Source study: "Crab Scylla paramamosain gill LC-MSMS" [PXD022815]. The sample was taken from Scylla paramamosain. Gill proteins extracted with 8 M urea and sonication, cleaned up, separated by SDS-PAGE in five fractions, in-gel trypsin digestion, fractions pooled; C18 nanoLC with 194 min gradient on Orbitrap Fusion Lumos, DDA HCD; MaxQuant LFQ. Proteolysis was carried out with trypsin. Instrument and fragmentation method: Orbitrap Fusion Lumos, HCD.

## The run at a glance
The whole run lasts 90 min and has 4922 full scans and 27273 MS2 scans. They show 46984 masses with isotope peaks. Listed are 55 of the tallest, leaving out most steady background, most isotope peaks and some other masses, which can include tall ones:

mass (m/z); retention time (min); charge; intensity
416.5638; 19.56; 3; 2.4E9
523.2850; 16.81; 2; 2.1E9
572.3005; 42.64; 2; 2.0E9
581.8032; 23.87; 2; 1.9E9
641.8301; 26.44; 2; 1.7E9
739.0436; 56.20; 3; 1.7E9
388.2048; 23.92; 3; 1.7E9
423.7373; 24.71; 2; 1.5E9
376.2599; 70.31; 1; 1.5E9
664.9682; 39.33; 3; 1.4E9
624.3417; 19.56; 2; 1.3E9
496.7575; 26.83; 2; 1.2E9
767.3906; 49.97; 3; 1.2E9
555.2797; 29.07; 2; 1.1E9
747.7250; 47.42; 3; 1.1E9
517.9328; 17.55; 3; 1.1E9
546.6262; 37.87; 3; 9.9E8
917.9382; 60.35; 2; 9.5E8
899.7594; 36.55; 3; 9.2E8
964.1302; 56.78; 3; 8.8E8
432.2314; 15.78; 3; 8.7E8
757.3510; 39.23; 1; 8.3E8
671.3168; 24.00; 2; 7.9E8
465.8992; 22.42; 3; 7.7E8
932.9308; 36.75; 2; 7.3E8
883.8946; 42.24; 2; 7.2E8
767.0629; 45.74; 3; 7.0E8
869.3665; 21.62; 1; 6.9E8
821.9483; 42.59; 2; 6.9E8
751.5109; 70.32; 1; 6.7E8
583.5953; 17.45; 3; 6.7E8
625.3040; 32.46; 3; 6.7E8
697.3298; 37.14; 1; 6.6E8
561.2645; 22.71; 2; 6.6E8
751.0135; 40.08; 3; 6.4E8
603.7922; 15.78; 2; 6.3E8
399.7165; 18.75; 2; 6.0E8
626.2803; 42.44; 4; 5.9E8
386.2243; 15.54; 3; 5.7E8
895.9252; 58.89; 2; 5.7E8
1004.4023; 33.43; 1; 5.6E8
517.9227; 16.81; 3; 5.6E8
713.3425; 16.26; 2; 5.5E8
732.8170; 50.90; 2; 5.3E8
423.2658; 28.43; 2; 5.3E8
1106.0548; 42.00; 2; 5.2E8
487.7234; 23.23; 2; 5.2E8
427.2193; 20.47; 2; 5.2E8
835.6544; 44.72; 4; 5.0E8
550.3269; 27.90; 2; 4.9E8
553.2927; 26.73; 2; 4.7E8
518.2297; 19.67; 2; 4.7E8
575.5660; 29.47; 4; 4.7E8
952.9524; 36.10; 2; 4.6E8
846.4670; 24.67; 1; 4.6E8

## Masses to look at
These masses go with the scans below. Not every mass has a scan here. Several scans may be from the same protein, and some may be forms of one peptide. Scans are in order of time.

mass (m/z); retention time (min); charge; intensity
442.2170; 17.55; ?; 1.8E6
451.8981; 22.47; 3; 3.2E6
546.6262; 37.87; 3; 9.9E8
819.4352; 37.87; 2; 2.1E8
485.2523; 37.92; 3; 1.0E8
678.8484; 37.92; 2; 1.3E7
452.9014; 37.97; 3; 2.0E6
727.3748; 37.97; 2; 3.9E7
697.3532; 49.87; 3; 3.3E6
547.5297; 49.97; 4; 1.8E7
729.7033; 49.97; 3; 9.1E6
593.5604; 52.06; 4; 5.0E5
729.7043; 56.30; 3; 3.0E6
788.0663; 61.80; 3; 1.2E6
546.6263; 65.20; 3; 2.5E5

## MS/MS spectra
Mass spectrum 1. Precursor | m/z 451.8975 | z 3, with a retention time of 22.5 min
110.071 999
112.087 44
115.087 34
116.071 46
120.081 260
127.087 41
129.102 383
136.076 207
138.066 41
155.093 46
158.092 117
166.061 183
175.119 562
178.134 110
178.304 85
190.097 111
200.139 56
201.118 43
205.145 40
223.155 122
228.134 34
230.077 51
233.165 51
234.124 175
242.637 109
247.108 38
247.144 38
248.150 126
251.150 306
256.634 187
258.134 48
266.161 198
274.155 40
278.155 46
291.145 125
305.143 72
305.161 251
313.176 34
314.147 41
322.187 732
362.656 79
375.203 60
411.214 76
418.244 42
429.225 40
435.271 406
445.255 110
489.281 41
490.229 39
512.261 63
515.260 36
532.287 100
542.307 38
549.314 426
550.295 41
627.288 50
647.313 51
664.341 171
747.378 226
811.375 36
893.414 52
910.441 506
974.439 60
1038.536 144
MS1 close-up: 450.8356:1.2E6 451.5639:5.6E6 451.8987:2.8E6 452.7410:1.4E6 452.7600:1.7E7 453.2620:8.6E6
Fragment annotation: 175.119: y(1); 322.187: y(2); 435.271: y(3); 549.314: y(4); 664.341: y(5); 811.375: y(6); 974.439: y(7); 251.150: b(2); 542.307: b(4); 158.092: y(1)-NH3; 305.161: y(2)-NH3; 418.244: y(3)-NH3; 532.287: y(4)-NH3; 647.313: y(5)-NH3; 747.378: y(6)-CH4SO; 910.441: y(7)-CH4SO; 1038.536: y(8)-CH4SO; 223.155: a(2); 200.139: internal NI-CO; 228.134: internal NI; 230.077: internal DN; 266.161: internal HK; 375.203: internal NIF; 429.225: internal HKY; 490.229: internal DNIF; 110.071: Imm-H; 112.087: Imm-R-NH3; 120.081: Imm-F; 136.076: Imm-Y
Top hit: LHKYM[Oxidation]DNIFR selected as M+1 - 0.99
Source protein: Tyrosinase copper-binding domain-containing protein (O3P69_015363, A0AAW0T582)

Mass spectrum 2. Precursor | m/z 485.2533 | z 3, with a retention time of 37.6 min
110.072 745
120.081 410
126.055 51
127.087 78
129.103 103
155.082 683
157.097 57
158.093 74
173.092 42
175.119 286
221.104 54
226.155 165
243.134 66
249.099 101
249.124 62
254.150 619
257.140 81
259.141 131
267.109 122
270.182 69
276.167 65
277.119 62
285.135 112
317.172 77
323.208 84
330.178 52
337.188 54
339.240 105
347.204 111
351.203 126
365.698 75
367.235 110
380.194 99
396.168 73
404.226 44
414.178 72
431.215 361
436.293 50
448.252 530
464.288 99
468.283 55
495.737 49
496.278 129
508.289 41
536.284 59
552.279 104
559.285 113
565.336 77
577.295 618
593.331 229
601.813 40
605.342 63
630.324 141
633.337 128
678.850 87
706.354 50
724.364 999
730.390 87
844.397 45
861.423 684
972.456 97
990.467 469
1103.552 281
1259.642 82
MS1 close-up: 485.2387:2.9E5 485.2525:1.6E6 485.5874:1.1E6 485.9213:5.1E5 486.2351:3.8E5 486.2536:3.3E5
Fragment annotation: 175.119: y(1); 276.167: y(2); 347.204: y(3); 448.252: y(4); 577.295: y(5); 724.364: y(6); 861.423: y(7); 431.215: y(7)^2+; 990.467: y(8); 495.737: y(8)^2+; 1103.552: y(9); 552.279: y(9)^2+; 601.813: y(10)^2+; 1259.642: y(11); 630.324: y(11)^2+; 678.850: y(12)^2+; 351.203: b(4); 464.288: b(5); 593.331: b(6); 730.390: b(7); 365.698: b(7)^2+; 158.093: y(1)-NH3; 259.141: y(2)-NH3; 330.178: y(3)-NH3; 559.285: y(5)-H2O; 706.354: y(6)-H2O; 844.397: y(7)-NH3; 972.456: y(8)-H2O; 323.208: a(4); 436.293: a(5); 565.336: a(6); 127.087: internal PG-CO; 129.103: internal GV-CO; 155.082: internal PG; 157.097: internal GV; 173.092: internal TA; 243.134: internal LE; 249.099: internal EH-H2O; 249.124: internal FE-CO; 254.150: internal PGV; 257.140: internal HF-CO; 267.109: internal EH; 270.182: internal GVL; 277.119: internal FE; 285.135: internal HF; 367.235: internal PGVL; 380.194: internal LEH; 396.168: internal EHF-H2O; 414.178: internal EHF; 496.278: internal PGVLE; 633.337: internal PGVLEH; 110.072: Imm-H; 120.081: Imm-F
Top hit: PPGVLEHFETATR - 0.99
Source protein: Tyrosinase copper-binding domain-containing protein (O3P69_015363, A0AAW0T582)

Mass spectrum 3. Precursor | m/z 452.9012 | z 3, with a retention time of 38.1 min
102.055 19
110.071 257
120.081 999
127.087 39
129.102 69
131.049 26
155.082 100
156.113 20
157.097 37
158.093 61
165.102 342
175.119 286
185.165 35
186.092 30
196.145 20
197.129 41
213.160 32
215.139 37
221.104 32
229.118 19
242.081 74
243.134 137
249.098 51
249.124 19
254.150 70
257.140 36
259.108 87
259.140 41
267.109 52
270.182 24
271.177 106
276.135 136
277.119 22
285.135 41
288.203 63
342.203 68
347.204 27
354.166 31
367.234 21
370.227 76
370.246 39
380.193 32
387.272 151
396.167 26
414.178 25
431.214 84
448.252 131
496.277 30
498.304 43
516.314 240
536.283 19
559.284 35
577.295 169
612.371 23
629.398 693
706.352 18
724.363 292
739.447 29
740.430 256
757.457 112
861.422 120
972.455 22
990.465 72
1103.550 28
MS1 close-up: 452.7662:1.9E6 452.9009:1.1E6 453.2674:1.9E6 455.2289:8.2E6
Relative to scan 2, the neutral mass is about 97.06 Da lighter. Shared peaks include scan 2's y(3), y(4), y(5), y(6), y(7), y(7)^2+, y(8) and y(9). Moved by the same mass: that scan's b(4) to 254.150 (b(3) here), b(5) to 367.234 (b(4) here), b(6) to 496.277 (b(5) here).
Fragment annotation: 175.119: y(1); 347.204: y(3); 448.252: y(4); 577.295: y(5); 724.363: y(6); 861.422: y(7); 431.214: y(7)^2+; 990.465: y(8); 1103.550: y(9); 155.082: b(2); 254.150: b(3); 367.234: b(4); 496.277: b(5); 158.093: y(1)-NH3; 259.140: y(2)-NH3; 165.102: y(3)-H2O^2+; 559.284: y(5)-H2O; 706.352: y(6)-H2O; 972.455: y(8)-H2O; 127.087: a(2); 129.102: internal GV-CO; 157.097: internal GV; 185.165: internal VL-CO; 213.160: internal VL; 215.139: internal LE-CO; 243.134: internal LE; 249.098: internal EH-H2O; 249.124: internal FE-CO; 257.140: internal HF-CO; 259.108: internal FE-H2O; 267.109: internal EH; 270.182: internal GVL; 277.119: internal FE; 285.135: internal HF; 342.203: internal VLE; 380.193: internal LEH; 396.167: internal EHF-H2O; 414.178: internal EHF; 102.055: Imm-E; 110.071: Imm-H; 120.081: Imm-F
Top hit: PGVLEHFETATR - 0.99
Source protein: Tyrosinase copper-binding domain-containing protein (O3P69_015363, A0AAW0T582)

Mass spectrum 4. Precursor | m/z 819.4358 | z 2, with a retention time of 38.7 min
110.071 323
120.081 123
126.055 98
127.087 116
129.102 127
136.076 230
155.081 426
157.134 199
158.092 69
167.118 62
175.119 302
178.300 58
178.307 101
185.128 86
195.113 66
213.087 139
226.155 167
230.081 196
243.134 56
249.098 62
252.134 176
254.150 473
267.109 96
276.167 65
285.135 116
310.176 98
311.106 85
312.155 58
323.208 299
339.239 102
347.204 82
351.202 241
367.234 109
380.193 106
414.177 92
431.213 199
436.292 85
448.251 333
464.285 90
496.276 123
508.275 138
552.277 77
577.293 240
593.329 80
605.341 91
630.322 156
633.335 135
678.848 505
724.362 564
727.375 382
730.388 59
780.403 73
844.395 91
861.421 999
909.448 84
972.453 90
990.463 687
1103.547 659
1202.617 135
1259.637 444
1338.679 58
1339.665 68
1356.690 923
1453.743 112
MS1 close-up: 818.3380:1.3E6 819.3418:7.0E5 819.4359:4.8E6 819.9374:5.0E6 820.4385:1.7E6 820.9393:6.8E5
Relative to scan 2, this peptide measures about 184.12 Da heavier. Shared peaks include scan 2's y(7), y(7)^2+, y(8), y(9), y(9)^2+, y(11), y(11)^2+ and y(12)^2+.
Fragment annotation: 175.119: y(1); 276.167: y(2); 347.204: y(3); 448.251: y(4); 577.293: y(5); 724.362: y(6); 861.421: y(7); 431.213: y(7)^2+; 990.463: y(8); 1103.547: y(9); 552.277: y(9)^2+; 1202.617: y(10); 1259.637: y(11); 630.322: y(11)^2+; 1356.690: y(12); 678.848: y(12)^2+; 1453.743: y(13); 727.375: y(13)^2+; 185.128: b(2); 158.092: y(1)-NH3; 844.395: y(7)-NH3; 972.453: y(8)-H2O; 1338.679: y(12)-H2O; 1339.665: y(12)-NH3; 167.118: b(2)-H2O; 157.134: a(2); 127.087: internal PG-CO; 155.081: internal PG; 195.113: internal PP; 243.134: internal LE; 249.098: internal EH-H2O; 252.134: internal PPG; 254.150: internal PGV; 267.109: internal EH; 285.135: internal HF; 351.202: internal PPGV; 367.234: internal PGVL; 380.193: internal LEH; 414.177: internal EHF; 464.285: internal PPGVL; 496.276: internal PGVLE; 593.329: internal PPGVLE; 633.335: internal PGVLEH; 110.071: Imm-H; 120.081: Imm-F
Top hit: ALPPGVLEHFETATR - 0.99
Source protein: Tyrosinase copper-binding domain-containing protein (O3P69_015363, A0AAW0T582)

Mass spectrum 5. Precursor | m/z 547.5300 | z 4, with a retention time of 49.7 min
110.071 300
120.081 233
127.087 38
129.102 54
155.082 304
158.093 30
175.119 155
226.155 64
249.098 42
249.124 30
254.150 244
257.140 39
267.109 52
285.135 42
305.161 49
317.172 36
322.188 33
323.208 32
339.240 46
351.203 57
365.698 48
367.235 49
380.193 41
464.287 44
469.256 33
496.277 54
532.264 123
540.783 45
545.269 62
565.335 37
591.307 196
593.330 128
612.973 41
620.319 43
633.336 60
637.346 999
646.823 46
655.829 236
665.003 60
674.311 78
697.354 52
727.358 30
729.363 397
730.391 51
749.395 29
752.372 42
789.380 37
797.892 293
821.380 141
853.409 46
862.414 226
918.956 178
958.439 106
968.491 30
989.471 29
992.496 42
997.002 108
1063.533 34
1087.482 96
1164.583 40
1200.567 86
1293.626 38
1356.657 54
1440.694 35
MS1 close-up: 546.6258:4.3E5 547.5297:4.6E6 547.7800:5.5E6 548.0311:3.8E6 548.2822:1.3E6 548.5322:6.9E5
Compared with scan 2, this peptide measures about 733.35 Da heavier. Recurring here: that scan's b(4), b(5), b(6), b(7), b(7)^2+ and y(1). Shifted by that mass, divided by the ion's charge: that scan's y(7)^2+ to 797.892 (y(13)^2+ here), y(8)^2+ to 862.414 (y(14)^2+ here), y(9)^2+ to 918.956 (y(15)^2+ here), y(10)^2+ to 968.491 (y(16)^2+ here), y(11)^2+ to 997.002 (y(17)^2+ here).
Fragment annotation: 175.119: y(1); 322.188: y(2); 469.256: y(3); 637.346: y(5); 752.372: y(6); 540.783: y(9)^2+; 591.307: y(10)^2+; 655.829: y(11)^2+; 729.363: y(12)^2+; 797.892: y(13)^2+; 532.264: y(13)^3+; 862.414: y(14)^2+; 918.956: y(15)^2+; 612.973: y(15)^3+; 968.491: y(16)^2+; 997.002: y(17)^2+; 665.003: y(17)^3+; 697.354: y(18)^3+; 351.203: b(4); 464.287: b(5); 593.330: b(6); 730.391: b(7); 365.698: b(7)^2+; 158.093: y(1)-NH3; 305.161: y(2)-NH3; 620.319: y(5)-NH3; 992.496: y(8)-NH3; 1063.533: y(9)-NH3; 1164.583: y(10)-NH3; 1293.626: y(11)-NH3; 646.823: y(11)-H2O^2+; 1440.694: y(12)-NH3; 789.380: y(13)-NH3^2+; 853.409: y(14)-H2O^2+; 545.269: b(10)-H2O^2+; 323.208: a(4); 565.335: a(6); 127.087: internal PG-CO; 155.082: internal PG; 249.098: internal EH-H2O; 254.150: internal PGV; 257.140: internal HF-CO; 267.109: internal EH; 285.135: internal HF; 367.235: internal PGVL; 380.193: internal LEH; 496.277: internal PGVLE; 633.336: internal PGVLEH; 110.071: Imm-H; 120.081: Imm-F
Top hit: PPGVLEHFETATRDPAFFR - 0.99
Source protein: Tyrosinase copper-binding domain-containing protein (O3P69_015363, A0AAW0T582)

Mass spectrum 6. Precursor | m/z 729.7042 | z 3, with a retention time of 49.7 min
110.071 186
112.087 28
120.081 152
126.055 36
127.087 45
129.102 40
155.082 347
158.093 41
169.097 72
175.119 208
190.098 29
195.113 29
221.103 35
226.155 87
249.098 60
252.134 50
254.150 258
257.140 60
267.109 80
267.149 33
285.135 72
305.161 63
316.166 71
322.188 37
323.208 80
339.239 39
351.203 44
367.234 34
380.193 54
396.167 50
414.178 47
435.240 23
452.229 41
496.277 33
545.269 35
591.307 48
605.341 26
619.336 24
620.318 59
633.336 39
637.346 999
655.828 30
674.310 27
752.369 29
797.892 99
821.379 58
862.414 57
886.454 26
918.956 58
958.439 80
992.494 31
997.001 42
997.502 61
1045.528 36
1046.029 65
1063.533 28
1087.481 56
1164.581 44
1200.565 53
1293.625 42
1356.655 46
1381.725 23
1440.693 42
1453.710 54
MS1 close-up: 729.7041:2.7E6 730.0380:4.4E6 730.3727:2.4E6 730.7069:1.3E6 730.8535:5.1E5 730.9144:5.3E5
Same neutral mass as scan 5, in a different charge state and at about the same time. The peaks in common include scan 5's y(5), y(6), y(10)^2+, y(11)^2+, y(13)^2+, y(14)^2+, y(15)^2+ and y(17)^2+.
Fragment annotation: 175.119: y(1); 322.188: y(2); 637.346: y(5); 752.369: y(6); 591.307: y(10)^2+; 655.828: y(11)^2+; 797.892: y(13)^2+; 862.414: y(14)^2+; 918.956: y(15)^2+; 997.001: y(17)^2+; 1045.528: y(18)^2+; 195.113: b(2); 252.134: b(3); 351.203: b(4); 158.093: y(1)-NH3; 305.161: y(2)-NH3; 452.229: y(3)-NH3; 620.318: y(5)-NH3; 992.494: y(8)-NH3; 1063.533: y(9)-NH3; 1164.581: y(10)-NH3; 1293.625: y(11)-NH3; 1440.693: y(12)-NH3; 545.269: b(10)-H2O^2+; 323.208: a(4); 127.087: internal PG-CO; 155.082: internal PG; 169.097: internal PA; 249.098: internal EH-H2O; 254.150: internal PGV; 257.140: internal HF-CO; 267.109: internal EH; 285.135: internal HF; 316.166: internal PAF; 367.234: internal PGVL; 380.193: internal LEH; 396.167: internal EHF-H2O; 414.178: internal EHF; 496.277: internal PGVLE; 633.336: internal PGVLEH; 110.071: Imm-H; 112.087: Imm-R-NH3; 120.081: Imm-F; 997.502: y(17)^2+ isotope; 1046.029: y(18)^2+ isotope
Top hit: PPGVLEHFETATRDPAFFR - 0.99
Source protein: Tyrosinase copper-binding domain-containing protein (O3P69_015363, A0AAW0T582)

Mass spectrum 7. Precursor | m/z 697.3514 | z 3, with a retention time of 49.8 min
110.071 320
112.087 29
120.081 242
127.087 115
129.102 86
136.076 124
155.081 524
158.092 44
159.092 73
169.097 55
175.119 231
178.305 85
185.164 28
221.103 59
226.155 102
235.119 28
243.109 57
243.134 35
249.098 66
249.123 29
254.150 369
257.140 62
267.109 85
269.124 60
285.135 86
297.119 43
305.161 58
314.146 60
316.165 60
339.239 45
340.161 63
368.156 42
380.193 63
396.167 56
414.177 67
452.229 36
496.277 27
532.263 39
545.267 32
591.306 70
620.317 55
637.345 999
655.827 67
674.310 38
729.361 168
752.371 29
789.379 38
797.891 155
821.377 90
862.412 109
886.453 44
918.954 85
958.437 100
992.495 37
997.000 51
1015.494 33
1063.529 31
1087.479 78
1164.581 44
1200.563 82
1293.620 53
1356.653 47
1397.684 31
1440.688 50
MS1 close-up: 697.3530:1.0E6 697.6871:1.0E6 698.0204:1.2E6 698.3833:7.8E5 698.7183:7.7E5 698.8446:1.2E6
Against scan 6, this peptide measures about 97.06 Da lighter. Shared peaks include that scan's y(5), y(6), y(10)^2+, y(11)^2+, y(13)^2+, y(14)^2+, y(15)^2+ and y(17)^2+. Moved by the same mass: scan 6's b(3) to 155.081 (b(2) here), b(4) to 254.150 (b(3) here).
Fragment annotation: 175.119: y(1); 637.345: y(5); 752.371: y(6); 591.306: y(10)^2+; 655.827: y(11)^2+; 729.361: y(12)^2+; 797.891: y(13)^2+; 862.412: y(14)^2+; 918.954: y(15)^2+; 997.000: y(17)^2+; 155.081: b(2); 254.150: b(3); 496.277: b(5); 158.092: y(1)-NH3; 305.161: y(2)-NH3; 452.229: y(3)-NH3; 620.317: y(5)-NH3; 1293.620: y(11)-NH3; 1440.688: y(12)-NH3; 789.379: y(13)-NH3^2+; 1063.529: b(10)-H2O; 532.263: b(10)-H2O^2+; 127.087: a(2); 226.155: a(3); 169.097: internal PA; 243.134: internal LE; 249.098: internal EH-H2O; 257.140: internal HF-CO; 267.109: internal EH; 285.135: internal HF; 316.165: internal PAF; 380.193: internal LEH; 396.167: internal EHF-H2O; 414.177: internal EHF; 110.071: Imm-H; 112.087: Imm-R-NH3; 120.081: Imm-F
Top hit: PGVLEHFETATRDPAFFR - 0.99
Source protein: Tyrosinase copper-binding domain-containing protein (O3P69_015363, A0AAW0T582)

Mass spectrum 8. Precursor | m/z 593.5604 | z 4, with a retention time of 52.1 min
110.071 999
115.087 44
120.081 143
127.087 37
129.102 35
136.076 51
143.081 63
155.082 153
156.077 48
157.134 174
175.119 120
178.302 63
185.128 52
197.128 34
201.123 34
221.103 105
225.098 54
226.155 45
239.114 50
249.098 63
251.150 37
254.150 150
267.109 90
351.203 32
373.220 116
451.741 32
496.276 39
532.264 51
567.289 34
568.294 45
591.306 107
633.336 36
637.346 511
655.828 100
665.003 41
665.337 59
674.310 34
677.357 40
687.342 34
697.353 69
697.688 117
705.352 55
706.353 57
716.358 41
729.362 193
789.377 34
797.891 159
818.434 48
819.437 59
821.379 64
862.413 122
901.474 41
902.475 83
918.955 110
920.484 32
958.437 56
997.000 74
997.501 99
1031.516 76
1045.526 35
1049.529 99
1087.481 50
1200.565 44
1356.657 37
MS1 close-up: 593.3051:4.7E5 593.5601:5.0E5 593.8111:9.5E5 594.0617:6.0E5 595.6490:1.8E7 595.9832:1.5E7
Relative to scan 5, this peptide measures about 184.12 Da heavier. The peaks in common include scan 5's y(12)^2+, y(13)^2+, y(13)^3+, y(14)^2+, y(15)^2+, y(17)^2+, y(17)^3+ and y(18)^3+.
Fragment annotation: 175.119: y(1); 637.346: y(5); 591.306: y(10)^2+; 655.828: y(11)^2+; 729.362: y(12)^2+; 797.891: y(13)^2+; 532.264: y(13)^3+; 862.413: y(14)^2+; 918.955: y(15)^2+; 997.000: y(17)^2+; 665.003: y(17)^3+; 1045.526: y(18)^2+; 697.353: y(18)^3+; 185.128: b(2); 789.377: y(13)-NH3^2+; 157.134: a(2); 127.087: internal PG-CO; 155.082: internal PG; 239.114: internal EH-CO; 249.098: internal EH-H2O; 254.150: internal PGV; 267.109: internal EH; 351.203: internal PPGV; 496.276: internal PGVLE; 633.336: internal PGVLEH; 110.071: Imm-H; 120.081: Imm-F; 665.337: y(17)^3+ isotope; 697.688: y(18)^3+ isotope; 997.501: y(17)^2+ isotope
Top hit: ALPPGVLEHFETATRDPAFFR - 0.99
Source protein: Tyrosinase copper-binding domain-containing protein (O3P69_015363, A0AAW0T582)

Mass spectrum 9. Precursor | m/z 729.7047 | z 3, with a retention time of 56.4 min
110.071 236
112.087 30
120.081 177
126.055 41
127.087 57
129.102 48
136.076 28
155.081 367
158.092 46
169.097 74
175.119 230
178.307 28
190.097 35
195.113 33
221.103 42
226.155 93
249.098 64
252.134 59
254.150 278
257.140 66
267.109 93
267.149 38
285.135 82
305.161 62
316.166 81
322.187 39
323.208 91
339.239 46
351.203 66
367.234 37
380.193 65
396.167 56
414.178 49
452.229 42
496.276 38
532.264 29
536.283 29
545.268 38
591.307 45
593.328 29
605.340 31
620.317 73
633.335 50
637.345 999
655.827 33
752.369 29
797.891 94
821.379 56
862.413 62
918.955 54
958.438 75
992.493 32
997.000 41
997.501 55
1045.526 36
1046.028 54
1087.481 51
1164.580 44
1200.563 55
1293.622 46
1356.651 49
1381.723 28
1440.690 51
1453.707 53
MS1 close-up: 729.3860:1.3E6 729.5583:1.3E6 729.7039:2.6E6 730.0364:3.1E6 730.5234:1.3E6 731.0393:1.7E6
The same neutral mass as scan 5, in a different charge state, but 7 min later. Recurring here: scan 5's y(5), y(6), y(10)^2+, y(11)^2+, y(13)^2+, y(14)^2+, y(15)^2+ and y(17)^2+.
Fragment annotation: 175.119: y(1); 322.187: y(2); 637.345: y(5); 752.369: y(6); 591.307: y(10)^2+; 655.827: y(11)^2+; 797.891: y(13)^2+; 862.413: y(14)^2+; 918.955: y(15)^2+; 997.000: y(17)^2+; 1045.526: y(18)^2+; 195.113: b(2); 252.134: b(3); 351.203: b(4); 593.328: b(6); 158.092: y(1)-NH3; 305.161: y(2)-NH3; 452.229: y(3)-NH3; 620.317: y(5)-NH3; 992.493: y(8)-NH3; 532.264: y(9)-NH3^2+; 1164.580: y(10)-NH3; 1293.622: y(11)-NH3; 1440.690: y(12)-NH3; 545.268: b(10)-H2O^2+; 323.208: a(4); 127.087: internal PG-CO; 155.081: internal PG; 169.097: internal PA; 249.098: internal EH-H2O; 254.150: internal PGV; 257.140: internal HF-CO; 267.109: internal EH; 285.135: internal HF; 316.166: internal PAF; 367.234: internal PGVL; 380.193: internal LEH; 396.167: internal EHF-H2O; 414.178: internal EHF; 496.276: internal PGVLE; 633.335: internal PGVLEH; 110.071: Imm-H; 112.087: Imm-R-NH3; 120.081: Imm-F; 997.501: y(17)^2+ isotope; 1046.028: y(18)^2+ isotope
Top hit: PPGVLEHFETATRDPAFFR - 0.99
Source protein: Tyrosinase copper-binding domain-containing protein (O3P69_015363, A0AAW0T582)

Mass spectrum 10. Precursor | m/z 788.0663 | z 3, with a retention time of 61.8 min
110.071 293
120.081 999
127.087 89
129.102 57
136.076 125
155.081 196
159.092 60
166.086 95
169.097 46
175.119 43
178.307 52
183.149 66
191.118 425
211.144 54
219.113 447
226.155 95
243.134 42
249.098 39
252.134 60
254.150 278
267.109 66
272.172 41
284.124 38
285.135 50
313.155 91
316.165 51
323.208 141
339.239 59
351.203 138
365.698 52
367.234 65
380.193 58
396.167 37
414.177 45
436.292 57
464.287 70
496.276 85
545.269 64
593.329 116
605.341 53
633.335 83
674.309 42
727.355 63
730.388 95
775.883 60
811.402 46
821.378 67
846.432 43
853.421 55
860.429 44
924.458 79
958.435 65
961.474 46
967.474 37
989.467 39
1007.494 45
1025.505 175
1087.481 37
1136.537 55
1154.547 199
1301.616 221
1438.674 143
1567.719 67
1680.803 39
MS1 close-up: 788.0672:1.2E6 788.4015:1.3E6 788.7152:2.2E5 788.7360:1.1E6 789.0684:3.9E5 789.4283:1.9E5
Fragment annotation: 166.086: y(1); 313.155: y(2); 853.421: y(7); 924.458: y(8); 1025.505: y(9); 1154.547: y(10); 1301.616: y(11); 1438.674: y(12); 1567.719: y(13); 1680.803: y(14); 967.474: y(17)^2+; 219.113: b(2); 1007.494: y(9)-H2O; 1136.537: y(10)-H2O; 191.118: a(2); 127.087: internal PG-CO; 155.081: internal PG; 169.097: internal PA; 183.149: internal LP-CO; 211.144: internal LP; 243.134: internal LE; 249.098: internal EH-H2O; 252.134: internal PPG; 254.150: internal PGV; 267.109: internal EH; 284.124: internal DPA; 285.135: internal HF; 316.165: internal PAF; 351.203: internal PPGV; 367.234: internal PGVL; 380.193: internal LEH; 396.167: internal EHF-H2O; 414.177: internal EHF; 464.287: internal PPGVL; 496.276: internal PGVLE; 593.329: internal PPGVLE; 633.335: internal PGVLEH; 110.071: Imm-H; 120.081: Imm-F
Top hit: FALPPGVLEHFETATRDPAFF - 0.99
Source protein: Tyrosinase copper-binding domain-containing protein (O3P69_015363, A0AAW0T582)

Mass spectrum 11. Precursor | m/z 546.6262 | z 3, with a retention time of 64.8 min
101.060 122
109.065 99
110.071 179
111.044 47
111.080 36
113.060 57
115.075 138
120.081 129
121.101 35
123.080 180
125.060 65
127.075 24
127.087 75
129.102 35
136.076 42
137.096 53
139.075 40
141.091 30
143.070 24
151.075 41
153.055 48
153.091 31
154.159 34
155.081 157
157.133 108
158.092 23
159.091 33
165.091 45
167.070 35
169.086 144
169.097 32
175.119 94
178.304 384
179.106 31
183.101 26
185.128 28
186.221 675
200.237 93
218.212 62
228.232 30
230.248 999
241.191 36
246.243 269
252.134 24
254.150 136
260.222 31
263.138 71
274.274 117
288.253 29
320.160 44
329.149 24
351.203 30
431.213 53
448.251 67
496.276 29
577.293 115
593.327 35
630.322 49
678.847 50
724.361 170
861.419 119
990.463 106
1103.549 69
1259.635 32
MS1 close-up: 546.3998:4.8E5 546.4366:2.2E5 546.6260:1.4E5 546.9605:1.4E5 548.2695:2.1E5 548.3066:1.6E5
Same neutral mass as scan 4, in a different charge state, but 26 min later. Recurring here: scan 4's y(6), y(7), y(7)^2+, y(8), y(9), y(11), y(11)^2+ and y(12)^2+.
Fragment annotation: 175.119: y(1); 448.251: y(4); 577.293: y(5); 724.361: y(6); 861.419: y(7); 431.213: y(7)^2+; 990.463: y(8); 1103.549: y(9); 1259.635: y(11); 630.322: y(11)^2+; 678.847: y(12)^2+; 185.128: b(2); 158.092: y(1)-NH3; 157.133: a(2); 252.134: internal PPG; 254.150: internal PGV; 351.203: internal PPGV; 496.276: internal PGVLE; 593.327: internal PPGVLE; 110.071: Imm-H; 120.081: Imm-F
Top hit: ALPPGVLEHFETATR - 0.99
Source protein: Tyrosinase copper-binding domain-containing protein (O3P69_015363, A0AAW0T582)

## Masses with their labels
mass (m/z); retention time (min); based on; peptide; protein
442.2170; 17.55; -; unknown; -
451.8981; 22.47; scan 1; LHKYM[Oxidation]DNIFR selected as M+1; Tyrosinase copper-binding domain-containing protein (A0AAW0T582)
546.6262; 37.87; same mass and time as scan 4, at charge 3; ALPPGVLEHFETATR; Tyrosinase copper-binding domain-containing protein (A0AAW0T582)
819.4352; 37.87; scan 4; ALPPGVLEHFETATR; Tyrosinase copper-binding domain-containing protein (A0AAW0T582)
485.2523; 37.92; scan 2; PPGVLEHFETATR; Tyrosinase copper-binding domain-containing protein (A0AAW0T582)
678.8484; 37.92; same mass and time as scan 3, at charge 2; PGVLEHFETATR; Tyrosinase copper-binding domain-containing protein (A0AAW0T582)
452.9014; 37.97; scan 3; PGVLEHFETATR; Tyrosinase copper-binding domain-containing protein (A0AAW0T582)
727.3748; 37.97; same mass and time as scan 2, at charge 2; PPGVLEHFETATR; Tyrosinase copper-binding domain-containing protein (A0AAW0T582)
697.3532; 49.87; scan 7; PGVLEHFETATRDPAFFR; Tyrosinase copper-binding domain-containing protein (A0AAW0T582)
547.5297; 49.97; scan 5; PPGVLEHFETATRDPAFFR; Tyrosinase copper-binding domain-containing protein (A0AAW0T582)
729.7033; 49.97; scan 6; PPGVLEHFETATRDPAFFR; Tyrosinase copper-binding domain-containing protein (A0AAW0T582)
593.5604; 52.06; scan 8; ALPPGVLEHFETATRDPAFFR; Tyrosinase copper-binding domain-containing protein (A0AAW0T582)
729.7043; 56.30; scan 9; PPGVLEHFETATRDPAFFR; Tyrosinase copper-binding domain-containing protein (A0AAW0T582)
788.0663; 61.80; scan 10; FALPPGVLEHFETATRDPAFF; Tyrosinase copper-binding domain-containing protein (A0AAW0T582)
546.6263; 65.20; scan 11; ALPPGVLEHFETATR; Tyrosinase copper-binding domain-containing protein (A0AAW0T582)

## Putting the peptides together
- Scans 1, 2, 3, 4, 5, 6, 7, 8, 9, 10 and 11: 8 peptides of Tyrosinase copper-binding domain-containing protein (O3P69_015363, A0AAW0T582). These scans cover residues 384-415 of its 676 residues.